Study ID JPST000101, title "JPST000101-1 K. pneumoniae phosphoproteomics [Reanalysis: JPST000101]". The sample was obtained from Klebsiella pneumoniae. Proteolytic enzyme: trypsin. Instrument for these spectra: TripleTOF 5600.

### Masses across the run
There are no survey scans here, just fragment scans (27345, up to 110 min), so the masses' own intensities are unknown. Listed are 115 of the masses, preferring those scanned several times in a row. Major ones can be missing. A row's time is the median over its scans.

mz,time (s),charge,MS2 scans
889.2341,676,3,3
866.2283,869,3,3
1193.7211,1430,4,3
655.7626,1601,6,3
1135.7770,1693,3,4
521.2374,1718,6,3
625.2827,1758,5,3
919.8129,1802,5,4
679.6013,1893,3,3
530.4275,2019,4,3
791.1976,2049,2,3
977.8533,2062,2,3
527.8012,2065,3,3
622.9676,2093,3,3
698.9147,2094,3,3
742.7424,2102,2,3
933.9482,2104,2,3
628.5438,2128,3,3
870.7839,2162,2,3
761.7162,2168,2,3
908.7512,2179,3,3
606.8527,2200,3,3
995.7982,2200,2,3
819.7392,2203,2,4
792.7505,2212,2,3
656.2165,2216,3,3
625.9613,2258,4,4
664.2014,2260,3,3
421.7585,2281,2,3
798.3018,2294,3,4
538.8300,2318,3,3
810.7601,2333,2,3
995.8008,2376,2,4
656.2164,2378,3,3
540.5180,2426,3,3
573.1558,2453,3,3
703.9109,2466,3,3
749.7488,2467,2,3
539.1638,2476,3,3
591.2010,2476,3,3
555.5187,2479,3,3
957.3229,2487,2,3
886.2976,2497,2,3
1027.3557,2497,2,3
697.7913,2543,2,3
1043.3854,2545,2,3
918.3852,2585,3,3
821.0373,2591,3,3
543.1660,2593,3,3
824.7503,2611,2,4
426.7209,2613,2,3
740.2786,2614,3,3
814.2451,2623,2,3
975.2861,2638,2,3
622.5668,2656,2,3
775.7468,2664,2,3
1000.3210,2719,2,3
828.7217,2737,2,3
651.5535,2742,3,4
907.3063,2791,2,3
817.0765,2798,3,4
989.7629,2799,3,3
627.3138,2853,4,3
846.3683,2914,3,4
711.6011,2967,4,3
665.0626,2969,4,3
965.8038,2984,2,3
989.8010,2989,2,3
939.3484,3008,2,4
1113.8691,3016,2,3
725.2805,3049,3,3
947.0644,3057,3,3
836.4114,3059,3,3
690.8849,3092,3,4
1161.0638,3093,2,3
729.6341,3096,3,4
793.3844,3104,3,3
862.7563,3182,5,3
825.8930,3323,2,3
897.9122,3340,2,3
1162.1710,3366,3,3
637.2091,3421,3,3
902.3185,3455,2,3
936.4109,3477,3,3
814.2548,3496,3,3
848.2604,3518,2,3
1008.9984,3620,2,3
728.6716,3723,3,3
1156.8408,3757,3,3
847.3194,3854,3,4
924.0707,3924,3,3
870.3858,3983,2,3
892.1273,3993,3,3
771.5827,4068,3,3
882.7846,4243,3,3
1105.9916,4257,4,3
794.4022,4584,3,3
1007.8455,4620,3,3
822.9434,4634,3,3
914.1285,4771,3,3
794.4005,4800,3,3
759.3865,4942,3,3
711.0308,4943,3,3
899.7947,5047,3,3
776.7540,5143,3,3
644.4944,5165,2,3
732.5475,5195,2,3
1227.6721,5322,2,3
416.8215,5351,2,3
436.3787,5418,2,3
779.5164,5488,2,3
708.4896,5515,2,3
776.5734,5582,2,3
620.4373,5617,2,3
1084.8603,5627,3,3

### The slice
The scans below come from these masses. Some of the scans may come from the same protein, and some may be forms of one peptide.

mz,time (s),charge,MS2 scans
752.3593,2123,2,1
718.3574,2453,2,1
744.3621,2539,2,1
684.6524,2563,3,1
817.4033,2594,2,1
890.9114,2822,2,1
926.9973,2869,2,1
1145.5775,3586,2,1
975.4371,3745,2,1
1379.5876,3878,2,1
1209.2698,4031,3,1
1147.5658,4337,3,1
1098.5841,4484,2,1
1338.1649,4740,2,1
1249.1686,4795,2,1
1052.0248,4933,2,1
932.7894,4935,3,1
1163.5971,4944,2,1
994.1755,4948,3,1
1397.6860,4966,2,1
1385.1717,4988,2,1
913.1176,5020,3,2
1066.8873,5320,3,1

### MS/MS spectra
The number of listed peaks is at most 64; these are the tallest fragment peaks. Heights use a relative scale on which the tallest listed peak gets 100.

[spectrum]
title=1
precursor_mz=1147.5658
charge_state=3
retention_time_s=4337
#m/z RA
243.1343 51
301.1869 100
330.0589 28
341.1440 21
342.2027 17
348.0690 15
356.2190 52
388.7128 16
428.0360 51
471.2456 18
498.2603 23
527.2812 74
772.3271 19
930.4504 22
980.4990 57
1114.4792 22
ID: IELVEIPTNDETNDNIVTYWTPDQLPEPGK (confidence 60%)
Protein: Glucans biosynthesis protein G (mdoG, A0A919HTS2), if the peptide is right
Peak identities:
301.1869,y(3)
527.2812,y(5)
980.4990,y(9)
356.2190,b(3)
243.1343,b(2)
341.1440,internal-PDQ
471.2456,internal-ELVE
342.2027,internal-ELV

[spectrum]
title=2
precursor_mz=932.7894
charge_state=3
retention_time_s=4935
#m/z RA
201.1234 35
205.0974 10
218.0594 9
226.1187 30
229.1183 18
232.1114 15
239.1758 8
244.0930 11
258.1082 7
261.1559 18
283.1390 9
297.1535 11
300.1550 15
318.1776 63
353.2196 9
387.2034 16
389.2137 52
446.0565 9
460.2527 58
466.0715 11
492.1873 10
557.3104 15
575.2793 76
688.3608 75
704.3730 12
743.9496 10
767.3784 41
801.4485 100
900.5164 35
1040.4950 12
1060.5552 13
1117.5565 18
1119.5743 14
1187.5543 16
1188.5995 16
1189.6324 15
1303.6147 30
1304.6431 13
ID: GLFGSIFGGNDSIDLDAGC[Carbamidomethyl]VLLDAAGNK (confidence 90%)
Protein: TerZ (H6U1W5)
Peak identities:
801.4485,y(8)
575.2793,y(6)
688.3608,y(7)
318.1776,b(3)
460.2527,y(5)
389.2137,y(4)
201.1234,internal-SI
900.5164,y(9)
1303.6147,y(13)
229.1183,internal-ID
261.1559,y(2)
1117.5565,y(11)
1188.5995,y(12)
300.1550,internal-LDA
557.3104,b(6)-H2O
1304.6431,y(26)-H2O^2
1060.5552,y(10)
704.3730,b(7)-H2O
244.0930,internal-DAG
205.0974,internal-FG
218.0594,internal-GC[Carbamidomethyl]
258.1082,internal-DAA

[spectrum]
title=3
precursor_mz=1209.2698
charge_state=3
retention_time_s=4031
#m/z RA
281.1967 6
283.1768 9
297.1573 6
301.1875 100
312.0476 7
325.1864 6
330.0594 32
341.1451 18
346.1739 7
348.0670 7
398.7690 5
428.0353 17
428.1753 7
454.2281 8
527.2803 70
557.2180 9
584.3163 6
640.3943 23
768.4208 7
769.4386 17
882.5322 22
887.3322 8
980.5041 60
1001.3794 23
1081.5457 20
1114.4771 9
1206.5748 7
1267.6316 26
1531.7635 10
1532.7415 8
ID: GKIELVEIPTNDETNDNIVTYWTPDQLPEPGK (confidence 90%)
Protein: Glucans biosynthesis protein G (mdoG, A0A919HTS2)
Peak identities:
301.1875,y(3)
527.2803,y(5)
980.5041,y(9)
1267.6316,y(11)
640.3943,b(6)
882.5322,b(8)
1081.5457,y(10)
341.1451,internal-PDQ
769.4386,b(7)
1531.7635,y(13)
283.1768,y(3)-H2O
557.2180,internal-PTNDE
454.2281,internal-PDQL
428.1753,internal-PTND
768.4208,y(7)
281.1967,b(3)-H2O

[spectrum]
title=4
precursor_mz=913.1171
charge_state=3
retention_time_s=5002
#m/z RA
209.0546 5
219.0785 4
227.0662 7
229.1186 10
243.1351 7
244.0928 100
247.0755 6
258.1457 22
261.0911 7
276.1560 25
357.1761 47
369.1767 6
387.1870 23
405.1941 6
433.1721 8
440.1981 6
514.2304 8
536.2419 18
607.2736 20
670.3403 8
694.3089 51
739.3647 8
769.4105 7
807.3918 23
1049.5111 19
ID: DQIIEAVSAMSVMDVVELISAMEEK (confidence 90%)
Protein: Large ribosomal subunit protein bL12 (rplL, A6TGN9)
Peak identities:
244.0928,b(2)
694.3089,y(6)
357.1761,b(3)
276.1560,y(2)
807.3918,y(7)
387.1870,y(3)-H2O
258.1457,y(2)-H2O
607.2736,y(5)
1049.5111,y(9)
536.2419,y(4)
229.1186,internal-VE
433.1721,internal-SVMD
670.3403,b(6)
227.0662,b(2)-NH3
769.4105,b(7)
243.1351,internal-IE
261.0911,internal-ME
405.1941,y(3)
247.0755,internal-MD
219.0785,internal-MS

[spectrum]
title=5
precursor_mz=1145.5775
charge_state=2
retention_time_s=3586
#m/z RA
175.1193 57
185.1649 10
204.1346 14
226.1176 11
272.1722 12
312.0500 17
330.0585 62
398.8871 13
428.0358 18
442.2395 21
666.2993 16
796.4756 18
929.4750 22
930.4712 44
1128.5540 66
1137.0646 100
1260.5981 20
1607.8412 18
ID: RGVEVVGVSFDSEFVHNAWR (confidence 90%)
Protein: Alkyl hydroperoxide reductase protein C22 (H7U16_08805, A0A7X1LMG2)
Peak identities:
1137.0646,p-NH3^2
1128.5540,b(11)-NH3
175.1193,y(1)
929.4750,y(7)
442.2395,b(4)
1260.5981,y(10)
796.4756,b(8)
666.2993,y(5)-NH3

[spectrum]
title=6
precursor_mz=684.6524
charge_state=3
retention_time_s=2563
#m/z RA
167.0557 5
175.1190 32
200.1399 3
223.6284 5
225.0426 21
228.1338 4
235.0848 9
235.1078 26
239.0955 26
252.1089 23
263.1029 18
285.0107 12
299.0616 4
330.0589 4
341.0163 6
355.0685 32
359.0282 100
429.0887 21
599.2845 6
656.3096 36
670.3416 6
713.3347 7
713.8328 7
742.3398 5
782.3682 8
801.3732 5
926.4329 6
ID: DFLNHNPNNPAWADRDR (confidence 90%)
Protein: Transketolase (tktA_1, A0A2L1C0B8)
Peak identities:
656.3096,y(11)^2
175.1190,y(1)
235.1078,a(2)
263.1029,b(2)
713.8328,y(12)^2+i
713.3347,y(12)^2
223.6284,y(3)^2

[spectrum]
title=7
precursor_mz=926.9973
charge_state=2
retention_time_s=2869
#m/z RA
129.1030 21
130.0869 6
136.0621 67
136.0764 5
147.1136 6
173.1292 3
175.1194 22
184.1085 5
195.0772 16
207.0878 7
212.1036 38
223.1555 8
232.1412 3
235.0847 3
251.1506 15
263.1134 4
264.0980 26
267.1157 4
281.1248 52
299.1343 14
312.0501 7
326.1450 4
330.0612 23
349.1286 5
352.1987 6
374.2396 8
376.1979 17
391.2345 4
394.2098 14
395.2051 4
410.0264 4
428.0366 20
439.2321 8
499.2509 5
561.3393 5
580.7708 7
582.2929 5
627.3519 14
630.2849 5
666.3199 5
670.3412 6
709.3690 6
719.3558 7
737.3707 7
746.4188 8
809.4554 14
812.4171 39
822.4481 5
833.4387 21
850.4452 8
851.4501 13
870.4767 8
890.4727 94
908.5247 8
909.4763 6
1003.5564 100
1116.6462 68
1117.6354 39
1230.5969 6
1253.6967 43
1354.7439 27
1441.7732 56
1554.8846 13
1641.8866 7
ID: NPSISTHLLGSNASSVIR (confidence 99%)
Protein: Universal stress protein G (uspG, A0A0V9IU63)
Peak identities:
1003.5564,y(10)
890.4727,y(9)
1116.6462,y(11)
1441.7732,y(14)
281.1248,b(3)-H2O
1253.6967,y(12)
212.1036,b(2)
1354.7439,y(13)
175.1194,y(1)
833.4387,y(8)
195.0772,b(2)-NH3
251.1506,internal-HL
299.1343,b(3)
394.2098,b(4)-H2O
627.3519,y(12)^2
1554.8846,y(15)
746.4188,y(7)
439.2321,internal-ISTH
223.1555,internal-HL-CO
850.4452,b(8)
1641.8866,y(16)
719.3558,b(7)-H2O
737.3707,b(7)
709.3690,a(7)
352.1987,internal-THL
582.2929,b(6)-H2O
561.3393,y(5)
822.4481,a(8)
184.1085,a(2)
499.2509,b(5)
326.1450,internal-STH

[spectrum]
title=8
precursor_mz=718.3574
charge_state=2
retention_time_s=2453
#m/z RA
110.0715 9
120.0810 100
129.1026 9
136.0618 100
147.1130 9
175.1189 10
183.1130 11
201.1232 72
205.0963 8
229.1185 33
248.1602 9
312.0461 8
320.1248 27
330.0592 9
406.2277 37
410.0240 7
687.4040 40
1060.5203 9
ID: EVFGDNSPAISATK (confidence 90%)
Protein: 3-oxoacyl-[acyl-carrier-protein] synthase 1 (fabB, A6TC09)
Peak identities:
120.0810,immonium F
201.1232,a(2)
687.4040,y(7)
406.2277,y(4)
229.1185,b(2)
320.1248,internal-FGD
1060.5203,y(11)
248.1602,y(2)
129.1026,y(1)-H2O
147.1130,y(1)
205.0963,internal-FG

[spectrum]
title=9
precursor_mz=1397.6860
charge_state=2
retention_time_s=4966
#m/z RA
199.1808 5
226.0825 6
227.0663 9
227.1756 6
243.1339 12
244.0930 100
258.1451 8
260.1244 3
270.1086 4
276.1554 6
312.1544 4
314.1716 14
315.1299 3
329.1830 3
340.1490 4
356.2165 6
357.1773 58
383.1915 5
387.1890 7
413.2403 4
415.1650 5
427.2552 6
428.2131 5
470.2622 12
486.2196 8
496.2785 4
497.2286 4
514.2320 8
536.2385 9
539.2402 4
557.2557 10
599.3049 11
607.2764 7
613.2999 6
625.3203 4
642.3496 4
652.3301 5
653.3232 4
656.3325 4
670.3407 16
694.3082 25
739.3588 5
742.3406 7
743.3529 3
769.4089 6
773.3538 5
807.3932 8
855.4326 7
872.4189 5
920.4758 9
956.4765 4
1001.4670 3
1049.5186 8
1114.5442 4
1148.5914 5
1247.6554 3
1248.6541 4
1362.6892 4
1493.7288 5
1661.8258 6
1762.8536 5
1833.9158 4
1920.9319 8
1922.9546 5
ID: unidentified

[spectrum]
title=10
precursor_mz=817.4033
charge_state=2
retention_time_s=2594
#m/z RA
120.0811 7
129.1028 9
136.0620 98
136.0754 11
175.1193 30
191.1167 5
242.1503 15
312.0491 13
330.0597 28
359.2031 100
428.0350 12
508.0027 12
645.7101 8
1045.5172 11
ID: LQTM[Oxidation]VSHFSIDPSR (confidence 90%)
Protein: Universal stress protein G (uspG, A0A0V9IU63)
Peak identities:
359.2031,y(3)
175.1193,y(1)
242.1503,b(2)
1045.5172,y(9)
120.0811,immonium F

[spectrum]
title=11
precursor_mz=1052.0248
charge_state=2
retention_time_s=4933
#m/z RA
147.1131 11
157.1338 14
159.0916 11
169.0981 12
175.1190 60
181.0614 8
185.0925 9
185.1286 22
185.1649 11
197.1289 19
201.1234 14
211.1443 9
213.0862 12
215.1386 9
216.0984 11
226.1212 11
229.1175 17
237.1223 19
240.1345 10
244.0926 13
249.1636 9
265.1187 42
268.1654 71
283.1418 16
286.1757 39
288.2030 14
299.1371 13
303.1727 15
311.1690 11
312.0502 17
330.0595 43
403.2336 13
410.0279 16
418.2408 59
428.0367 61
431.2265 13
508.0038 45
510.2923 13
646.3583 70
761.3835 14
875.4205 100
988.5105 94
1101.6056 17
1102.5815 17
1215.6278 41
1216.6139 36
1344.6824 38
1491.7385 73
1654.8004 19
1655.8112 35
ID: ALTYYFENLINDVESGVR (confidence 99%)
Protein: Aspartate aminotransferase family protein (BL124_00003460, W9BPC3)
Peak identities:
875.4205,y(8)
988.5105,y(9)
1491.7385,y(13)
268.1654,b(3)-H2O
646.3583,y(6)
175.1190,y(1)
418.2408,y(4)
265.1187,internal-TY
1215.6278,y(11)
286.1757,b(3)
1344.6824,y(12)
1655.8112,y(14)+i
185.1286,b(2)
197.1289,internal-LT-H2O
237.1223,internal-TY-CO
1654.8004,y(14)
1101.6056,y(10)
229.1175,internal-VE
761.3835,y(7)
201.1234,internal-VE-CO
157.1338,a(2)
431.2265,b(4)-H2O
244.0926,internal-EN
216.0984,internal-EN-CO
215.1386,internal-LT

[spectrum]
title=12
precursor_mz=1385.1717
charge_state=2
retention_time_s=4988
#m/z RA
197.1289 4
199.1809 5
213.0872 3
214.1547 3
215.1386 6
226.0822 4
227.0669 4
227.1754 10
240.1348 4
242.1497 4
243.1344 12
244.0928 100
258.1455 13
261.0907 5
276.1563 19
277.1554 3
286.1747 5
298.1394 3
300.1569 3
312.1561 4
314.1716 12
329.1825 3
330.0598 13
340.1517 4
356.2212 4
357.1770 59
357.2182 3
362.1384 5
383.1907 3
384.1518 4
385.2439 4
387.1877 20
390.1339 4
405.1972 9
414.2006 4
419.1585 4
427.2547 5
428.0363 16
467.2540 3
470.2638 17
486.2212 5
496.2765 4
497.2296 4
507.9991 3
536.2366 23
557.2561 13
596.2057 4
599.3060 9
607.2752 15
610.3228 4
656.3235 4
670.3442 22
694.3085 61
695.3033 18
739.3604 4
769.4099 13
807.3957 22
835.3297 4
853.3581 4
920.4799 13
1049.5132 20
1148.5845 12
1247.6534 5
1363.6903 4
Relative to scan 4, this peptide measures about 32.00 Da heavier. Recurring here: scan 4's b(7), y(2), y(3), y(4), y(5), y(6), y(7) and y(9).
ID: DQIIEAVSAM[Oxidation]SVM[Oxidation]DVVELISAMEEK (confidence 99%)
Protein: Large ribosomal subunit protein bL12 (rplL, A6TGN9)
Peak identities:
244.0928,b(2)
694.3085,y(6)
357.1770,b(3)
536.2366,y(4)
670.3442,b(6)
807.3957,y(7)
387.1877,y(3)-H2O
1049.5132,y(9)
276.1563,y(2)
470.2638,b(4)
607.2752,y(5)
769.4099,b(7)
258.1455,y(2)-H2O
920.4799,y(8)
243.1344,internal-IE
314.1716,internal-IEA
1148.5845,y(10)
227.1754,internal-II
405.1972,y(3)
599.3060,b(5)
215.1386,internal-IE-CO
261.0907,internal-ME
199.1809,internal-II-CO
427.2547,internal-IIEA
1247.6534,y(11)
362.1384,internal-VM[Oxidation]D
242.1497,internal-QI
227.0669,b(2)-NH3
419.1585,internal-SAME
226.0822,b(2)-H2O
390.1339,internal-MEE
340.1517,b(3)-NH3
356.2212,internal-IIE
385.2439,internal-LISA
329.1825,a(3)
300.1569,internal-EAV
214.1547,internal-QI-CO

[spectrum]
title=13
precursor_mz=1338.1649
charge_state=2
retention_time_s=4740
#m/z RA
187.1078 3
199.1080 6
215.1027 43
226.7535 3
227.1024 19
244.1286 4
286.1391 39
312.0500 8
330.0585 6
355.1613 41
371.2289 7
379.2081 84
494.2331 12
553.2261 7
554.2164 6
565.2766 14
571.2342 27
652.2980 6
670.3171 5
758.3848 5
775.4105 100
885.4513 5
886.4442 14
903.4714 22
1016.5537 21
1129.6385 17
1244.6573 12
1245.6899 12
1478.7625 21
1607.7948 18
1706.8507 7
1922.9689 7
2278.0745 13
ID: VDALPEQTDVESFDLLQPLADGFR (confidence 99%)
Protein: Catalase-peroxidase (katG, A6T9H9)
Peak identities:
775.4105,y(7)
379.2081,y(3)
215.1027,b(2)
355.1613,internal-PEQ
286.1391,b(3)
571.2342,internal-PEQTD
903.4714,y(8)
1016.5537,y(9)
1478.7625,y(13)
227.1024,internal-PE
1607.7948,y(14)
1129.6385,y(10)
565.2766,y(5)
886.4442,y(8)-NH3
494.2331,y(4)
1244.6573,y(11)
1706.8507,y(15)
1922.9689,y(17)
199.1080,internal-PE-CO
758.3848,y(7)-NH3
885.4513,y(8)-H2O
187.1078,a(2)

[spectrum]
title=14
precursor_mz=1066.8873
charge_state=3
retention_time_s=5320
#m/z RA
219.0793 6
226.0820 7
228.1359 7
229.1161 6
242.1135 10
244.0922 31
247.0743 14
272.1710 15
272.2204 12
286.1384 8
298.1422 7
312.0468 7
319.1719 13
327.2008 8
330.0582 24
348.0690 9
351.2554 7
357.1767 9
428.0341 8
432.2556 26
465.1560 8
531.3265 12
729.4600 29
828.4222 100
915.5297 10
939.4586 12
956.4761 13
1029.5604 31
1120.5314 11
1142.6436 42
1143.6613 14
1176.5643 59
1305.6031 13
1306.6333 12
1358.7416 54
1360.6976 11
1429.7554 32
ID: LHVRFGSVRDM[Oxidation]VNELASEINADVVVIGSR (confidence 90%)
Protein: Universal stress protein G (uspG, A0A0V9IU63)
Peak identities:
1358.7416,y(13)
1142.6436,y(11)
1429.7554,y(14)
1029.5604,y(10)
729.4600,y(7)
432.2556,y(4)
319.1719,y(3)
531.3265,y(5)
915.5297,y(9)
357.1767,internal-NEL
286.1384,internal-ADV
327.2008,b(5)^2

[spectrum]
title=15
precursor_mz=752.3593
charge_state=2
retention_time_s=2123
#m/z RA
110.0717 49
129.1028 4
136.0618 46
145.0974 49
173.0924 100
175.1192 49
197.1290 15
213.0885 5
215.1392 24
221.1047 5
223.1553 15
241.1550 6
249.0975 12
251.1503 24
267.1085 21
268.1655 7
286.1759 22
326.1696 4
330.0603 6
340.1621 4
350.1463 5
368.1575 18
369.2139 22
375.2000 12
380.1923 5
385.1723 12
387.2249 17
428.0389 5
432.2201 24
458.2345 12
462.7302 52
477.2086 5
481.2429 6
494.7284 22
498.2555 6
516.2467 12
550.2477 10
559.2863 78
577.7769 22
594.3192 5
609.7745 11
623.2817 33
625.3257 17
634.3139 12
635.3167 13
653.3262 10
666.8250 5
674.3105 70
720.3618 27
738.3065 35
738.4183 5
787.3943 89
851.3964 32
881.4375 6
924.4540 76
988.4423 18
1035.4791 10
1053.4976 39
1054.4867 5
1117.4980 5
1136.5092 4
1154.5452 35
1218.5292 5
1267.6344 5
ID: TALTEHLDTM[Oxidation]AER (confidence 99%)
Protein: DNA protection during starvation protein (dps, A6T6Q6)
Peak identities:
173.0924,b(2)
787.3943,y(7)-CH4SO
559.2863,y(5)-CH4SO
924.4540,y(8)-CH4SO
674.3105,y(6)-CH4SO
462.7302,y(8)-CH4SO^2
110.0717,immonium H
175.1192,y(1)
145.0974,a(2)
1053.4976,y(9)-CH4SO
738.3065,y(6)
1154.5452,y(10)-CH4SO
623.2817,y(5)
851.3964,y(7)
720.3618,p-CH4SO^2
251.1503,internal-HL
432.2201,b(8)-H2O^2
215.1392,internal-LT
369.2139,b(4)-H2O
286.1759,b(3)
494.7284,y(8)^2
577.7769,y(10)-CH4SO^2
267.1085,internal-EH
368.1575,internal-TEH
988.4423,y(8)
387.2249,b(4)
223.1553,internal-HL-CO
197.1290,internal-LT-H2O
635.3167,b(6)-H2O
458.2345,y(4)-CH4SO
375.2000,y(3)
249.0975,internal-EH-H2O
609.7745,y(10)^2
550.2477,y(9)-H2O^2
653.3262,b(6)
268.1655,b(3)-H2O
881.4375,b(8)
498.2555,b(5)-H2O
481.2429,internal-LTEH
1218.5292,y(10)
1117.4980,y(9)
1267.6344,y(11)-CH4SO
350.1463,internal-TEH-H2O
380.1923,internal-EHL

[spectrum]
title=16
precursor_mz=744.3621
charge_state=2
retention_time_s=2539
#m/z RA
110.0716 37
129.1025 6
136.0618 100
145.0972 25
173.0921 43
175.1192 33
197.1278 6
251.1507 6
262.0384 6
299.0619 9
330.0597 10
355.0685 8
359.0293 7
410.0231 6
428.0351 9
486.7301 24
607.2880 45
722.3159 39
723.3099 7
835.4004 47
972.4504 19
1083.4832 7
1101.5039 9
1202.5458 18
Against scan 15, this peptide measures about 15.99 Da lighter. The peaks in common include scan 15's b(2) and y(1). Shifted by that mass, divided by the ion's charge: that scan's y(5) to 607.2880, y(6) to 722.3159, y(7) to 835.4004, y(8) to 972.4504, y(8)^2 to 486.7301.
ID: TALTEHLDTMAER (confidence 99%)
Protein: DNA protection during starvation protein (dps, A6T6Q6)
Peak identities:
835.4004,y(7)
607.2880,y(5)
173.0921,b(2)
722.3159,y(6)
110.0716,immonium H
175.1192,y(1)
145.0972,a(2)
486.7301,y(8)^2
972.4504,y(8)
1202.5458,y(10)
1101.5039,y(9)
1083.4832,y(9)-H2O
251.1507,internal-HL

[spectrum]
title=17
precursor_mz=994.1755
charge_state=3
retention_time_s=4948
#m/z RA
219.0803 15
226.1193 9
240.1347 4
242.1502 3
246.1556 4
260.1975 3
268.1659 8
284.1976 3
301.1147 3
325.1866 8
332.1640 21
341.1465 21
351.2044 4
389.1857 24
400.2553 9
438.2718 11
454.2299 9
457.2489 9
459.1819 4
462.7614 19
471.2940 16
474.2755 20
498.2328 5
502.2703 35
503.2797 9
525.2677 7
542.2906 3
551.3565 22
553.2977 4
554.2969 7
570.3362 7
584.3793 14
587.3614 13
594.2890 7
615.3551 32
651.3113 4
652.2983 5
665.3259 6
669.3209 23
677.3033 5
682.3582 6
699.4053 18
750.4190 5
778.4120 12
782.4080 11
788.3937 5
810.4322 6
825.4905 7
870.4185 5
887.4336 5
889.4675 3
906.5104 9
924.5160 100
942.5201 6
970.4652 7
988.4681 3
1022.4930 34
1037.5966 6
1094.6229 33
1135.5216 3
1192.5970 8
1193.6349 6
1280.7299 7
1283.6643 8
ID: M[Oxidation]ALGILPLGTANDFATSVGIPQDLAS[Phospho]ALK (confidence 99%)
Protein: Transcription regulator (yegS, A0A447RL25)
Peak identities:
924.5160,y(9)-H3PO4
502.2703,b(5)
1022.4930,y(9)
1094.6229,y(11)-H3PO4
615.3551,b(6)
389.1857,b(4)
551.3565,b(6)-CH4SO
341.1465,internal-PQD
332.1640,b(3)
474.2755,a(5)
462.7614,y(9)-H3PO4^2
699.4053,y(7)-H3PO4
471.2940,y(5)-H3PO4
219.0803,b(2)
584.3793,y(6)-H3PO4
587.3614,a(6)
438.2718,b(5)-CH4SO
400.2553,y(4)-H3PO4
454.2299,internal-IPQD
226.1193,internal-PQ
1283.6643,b(13)
325.1866,b(4)-CH4SO
1192.5970,y(11)
268.1659,b(3)-CH4SO
1280.7299,y(13)-H3PO4
554.2969,internal-PLGTAN
525.2677,internal-PQDLA
825.4905,b(8)
1037.5966,y(10)-H3PO4
665.3259,y(6)-NH3
682.3582,y(6)
498.2328,y(4)
260.1975,y(2)
301.1147,internal-AND
284.1976,internal-LGI
242.1502,internal-ALG

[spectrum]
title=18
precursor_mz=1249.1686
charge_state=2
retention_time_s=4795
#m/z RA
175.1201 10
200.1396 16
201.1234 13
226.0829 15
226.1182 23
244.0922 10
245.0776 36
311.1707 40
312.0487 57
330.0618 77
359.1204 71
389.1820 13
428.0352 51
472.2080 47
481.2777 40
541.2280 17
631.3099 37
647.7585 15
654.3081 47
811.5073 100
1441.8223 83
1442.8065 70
ID: DENITVVWVPGAYELPLAAGALAK (confidence 60%)
Protein: 6,7-dimethyl-8-ribityllumazine synthase (ribH, A6T5E8), if the peptide is right
Peak identities:
811.5073,y(9)
1441.8223,y(15)
359.1204,b(3)
654.3081,b(6)-H2O
472.2080,b(4)
481.2777,internal-PLAAGA
631.3099,internal-PGAYEL
245.0776,b(2)
226.1182,internal-PGA
200.1396,y(2)-H2O
226.0829,internal-EN-H2O
201.1234,y(2)-NH3
389.1820,internal-PGAY
244.0922,internal-EN

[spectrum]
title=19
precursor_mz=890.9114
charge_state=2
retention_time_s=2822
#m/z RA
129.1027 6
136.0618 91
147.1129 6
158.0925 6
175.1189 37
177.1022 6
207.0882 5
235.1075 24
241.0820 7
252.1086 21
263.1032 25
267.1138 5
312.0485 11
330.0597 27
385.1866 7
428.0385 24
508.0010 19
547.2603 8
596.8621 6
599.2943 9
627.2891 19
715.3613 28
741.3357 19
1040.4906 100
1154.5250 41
ID: DFLNHNPNNPAWADR (confidence 90%)
Protein: Transketolase (tktA_1, A0A2L1C0B8)
Peak identities:
1040.4906,y(9)
1154.5250,y(10)
175.1189,y(1)
715.3613,y(6)
263.1032,b(2)
235.1075,a(2)
252.1086,internal-NH
741.3357,b(6)
627.2891,b(5)
599.2943,a(5)
547.2603,y(4)
158.0925,y(1)-NH3

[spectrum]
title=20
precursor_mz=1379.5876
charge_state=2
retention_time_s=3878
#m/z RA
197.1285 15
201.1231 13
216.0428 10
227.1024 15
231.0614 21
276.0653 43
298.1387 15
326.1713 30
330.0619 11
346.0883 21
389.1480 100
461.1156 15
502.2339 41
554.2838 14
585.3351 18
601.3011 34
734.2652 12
ID: C[Carbamidomethyl]DLLVLKPEAYQT[Phospho]PVELDDDDDD (confidence 50%); alternatively C[Carbamidomethyl]DLLVLKPEAY[Phospho]QTPVELDDDDDD (confidence 5%)
The doubt is over which residue is modified.
Protein: Universal stress protein E (CRN12_16360, A0A6B2EWM9), if the peptide is right
Peak identities for the leading candidate:
389.1480,b(3)
276.0653,b(2)
502.2339,b(4)
601.3011,b(5)
326.1713,internal-PVE
231.0614,y(2)-H2O
346.0883,y(3)-H2O
461.1156,y(4)-H2O
197.1285,internal-PV
227.1024,internal-PE
298.1387,internal-PEA
554.2838,internal-PVELD

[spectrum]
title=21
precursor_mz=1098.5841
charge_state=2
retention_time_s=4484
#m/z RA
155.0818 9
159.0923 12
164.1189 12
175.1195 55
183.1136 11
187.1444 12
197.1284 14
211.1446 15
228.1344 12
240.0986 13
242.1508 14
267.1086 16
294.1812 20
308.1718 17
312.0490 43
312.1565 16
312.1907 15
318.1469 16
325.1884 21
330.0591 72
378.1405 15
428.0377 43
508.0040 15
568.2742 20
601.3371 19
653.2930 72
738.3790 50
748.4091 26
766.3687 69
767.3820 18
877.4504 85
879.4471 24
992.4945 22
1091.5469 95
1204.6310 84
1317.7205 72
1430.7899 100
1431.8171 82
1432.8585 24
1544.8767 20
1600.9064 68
ID: VTEEHGILLIVDEVQAGFAR (confidence 99%)
Protein: Aspartate aminotransferase family protein (BL124_00003460, W9BPC3)
Peak identities:
1430.7899,y(13)
1091.5469,y(10)
877.4504,y(8)
1204.6310,y(11)
1317.7205,y(12)
653.2930,b(6)
766.3687,b(7)
1600.9064,y(15)
175.1195,y(1)
738.3790,a(7)
748.4091,y(7)
879.4471,b(8)
992.4945,y(9)
308.1718,internal-HGI
267.1086,internal-EH
312.1565,b(3)-H2O
228.1344,internal-VQ
183.1136,b(2)-H2O

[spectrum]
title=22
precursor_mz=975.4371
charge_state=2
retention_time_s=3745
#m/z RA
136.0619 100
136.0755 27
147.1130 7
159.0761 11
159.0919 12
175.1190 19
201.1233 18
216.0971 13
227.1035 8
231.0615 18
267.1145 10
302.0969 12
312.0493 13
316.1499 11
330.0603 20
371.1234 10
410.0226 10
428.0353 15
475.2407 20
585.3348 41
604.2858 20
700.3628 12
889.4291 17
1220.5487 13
ID: DDASQTLNTDWVEWNR (confidence 90%)
Protein: Outer membrane protein assembly factor BamC (nlpB, A6TCA0)
Peak identities:
604.2858,y(4)
475.2407,y(3)
175.1190,y(1)
231.0615,b(2)
889.4291,y(6)
159.0919,immonium W
302.0969,b(3)
371.1234,b(4)-H2O

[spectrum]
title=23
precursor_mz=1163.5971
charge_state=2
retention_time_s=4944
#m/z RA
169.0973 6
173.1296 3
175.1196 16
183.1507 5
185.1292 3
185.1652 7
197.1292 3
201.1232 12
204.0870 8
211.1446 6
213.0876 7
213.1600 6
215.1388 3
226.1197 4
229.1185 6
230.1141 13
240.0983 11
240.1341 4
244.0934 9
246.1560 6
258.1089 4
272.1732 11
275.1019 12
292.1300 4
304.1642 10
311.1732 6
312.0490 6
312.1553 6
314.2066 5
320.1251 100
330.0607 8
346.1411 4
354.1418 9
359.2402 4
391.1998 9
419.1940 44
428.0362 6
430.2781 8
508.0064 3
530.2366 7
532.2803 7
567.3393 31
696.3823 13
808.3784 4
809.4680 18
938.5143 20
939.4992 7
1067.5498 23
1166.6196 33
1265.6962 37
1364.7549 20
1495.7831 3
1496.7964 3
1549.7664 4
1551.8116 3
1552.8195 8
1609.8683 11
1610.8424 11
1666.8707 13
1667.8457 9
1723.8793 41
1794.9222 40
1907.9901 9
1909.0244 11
ID: DGFVIAGGGGMVVVEELEHALAR (confidence 99%)
Protein: 3-oxoacyl-[acyl-carrier-protein] synthase 1 (fabB, A6TC09)
Peak identities:
320.1251,b(3)
419.1940,b(4)
1723.8793,y(17)
1794.9222,y(18)
1265.6962,y(11)
1166.6196,y(10)
567.3393,y(5)
1067.5498,y(9)
938.5143,y(8)
1364.7549,y(12)
809.4680,y(7)
175.1196,y(1)
1666.8707,y(16)
696.3823,y(6)
201.1232,internal-VE-CO
1609.8683,y(15)
304.1642,internal-GFV
391.1998,a(4)
1907.9901,y(19)
430.2781,y(4)
1552.8195,y(14)
532.2803,b(5)
185.1652,internal-VI-CO
213.1600,internal-VI
229.1185,internal-VE
246.1560,y(2)
359.2402,y(3)
292.1300,a(3)
185.1292,internal-IA
1496.7964,y(13)+i
1495.7831,y(13)

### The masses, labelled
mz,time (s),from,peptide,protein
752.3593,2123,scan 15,TALTEHLDTM[Oxidation]AER,dps
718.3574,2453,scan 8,EVFGDNSPAISATK,fabB
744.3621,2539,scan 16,TALTEHLDTMAER,dps
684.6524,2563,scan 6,DFLNHNPNNPAWADRDR,Transketolase (A0A2L1C0B8)
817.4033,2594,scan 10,LQTM[Oxidation]VSHFSIDPSR,uspG
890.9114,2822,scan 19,DFLNHNPNNPAWADR,Transketolase (A0A2L1C0B8)
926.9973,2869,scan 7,NPSISTHLLGSNASSVIR,uspG
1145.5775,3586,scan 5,RGVEVVGVSFDSEFVHNAWR,Alkyl hydroperoxide reductase protein C22 (A0A7X1LMG2)
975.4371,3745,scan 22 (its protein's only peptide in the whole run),DDASQTLNTDWVEWNR,nlpB (rests on one peptide)
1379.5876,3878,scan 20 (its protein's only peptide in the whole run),C[Carbamidomethyl]DLLVLKPEAYQT[Phospho]PVELDDDDDD (uncertain),"Universal stress protein E (A0A6B2EWM9), if the peptide is right (rests on one peptide)"
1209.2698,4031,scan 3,GKIELVEIPTNDETNDNIVTYWTPDQLPEPGK,mdoG
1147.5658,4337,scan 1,IELVEIPTNDETNDNIVTYWTPDQLPEPGK (uncertain),"mdoG, if the peptide is right"
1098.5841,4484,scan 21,VTEEHGILLIVDEVQAGFAR,Aspartate aminotransferase family protein (W9BPC3)
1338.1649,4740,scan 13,VDALPEQTDVESFDLLQPLADGFR,katG
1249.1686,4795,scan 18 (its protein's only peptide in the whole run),DENITVVWVPGAYELPLAAGALAK (uncertain),"ribH, if the peptide is right (rests on one peptide)"
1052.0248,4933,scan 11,ALTYYFENLINDVESGVR,Aspartate aminotransferase family protein (W9BPC3)
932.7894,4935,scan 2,GLFGSIFGGNDSIDLDAGC[Carbamidomethyl]VLLDAAGNK,TerZ (H6U1W5)
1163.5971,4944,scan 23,DGFVIAGGGGMVVVEELEHALAR,fabB
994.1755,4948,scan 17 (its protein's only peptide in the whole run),M[Oxidation]ALGILPLGTANDFATSVGIPQDLAS[Phospho]ALK,yegS (rests on one peptide)
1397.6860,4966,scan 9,no label,-
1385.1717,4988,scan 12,DQIIEAVSAM[Oxidation]SVM[Oxidation]DVVELISAMEEK,rplL
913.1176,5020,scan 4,DQIIEAVSAMSVMDVVELISAMEEK,rplL
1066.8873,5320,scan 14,LHVRFGSVRDM[Oxidation]VNELASEINADVVVIGSR,uspG

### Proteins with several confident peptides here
- Scans 6 and 19: 2 peptides of Transketolase (tktA_1, A0A2L1C0B8). These scans cover residues 47-63 of its 668 residues.
- Scans 7, 10 and 14: 3 peptides of Universal stress protein G (uspG, A0A0V9IU63). These scans cover residues 70-83 and 86-132 of its 142 residues.
- Scans 8 and 23: 2 peptides of 3-oxoacyl-[acyl-carrier-protein] synthase 1 (fabB, A6TC09). These scans cover residues 227-249 and 315-328 of its 406 residues.
- Scans 11 and 21: 2 peptides of Aspartate aminotransferase family protein (BL124_00003460, W9BPC3). These scans cover residues 208-225 and 255-274 of its 461 residues.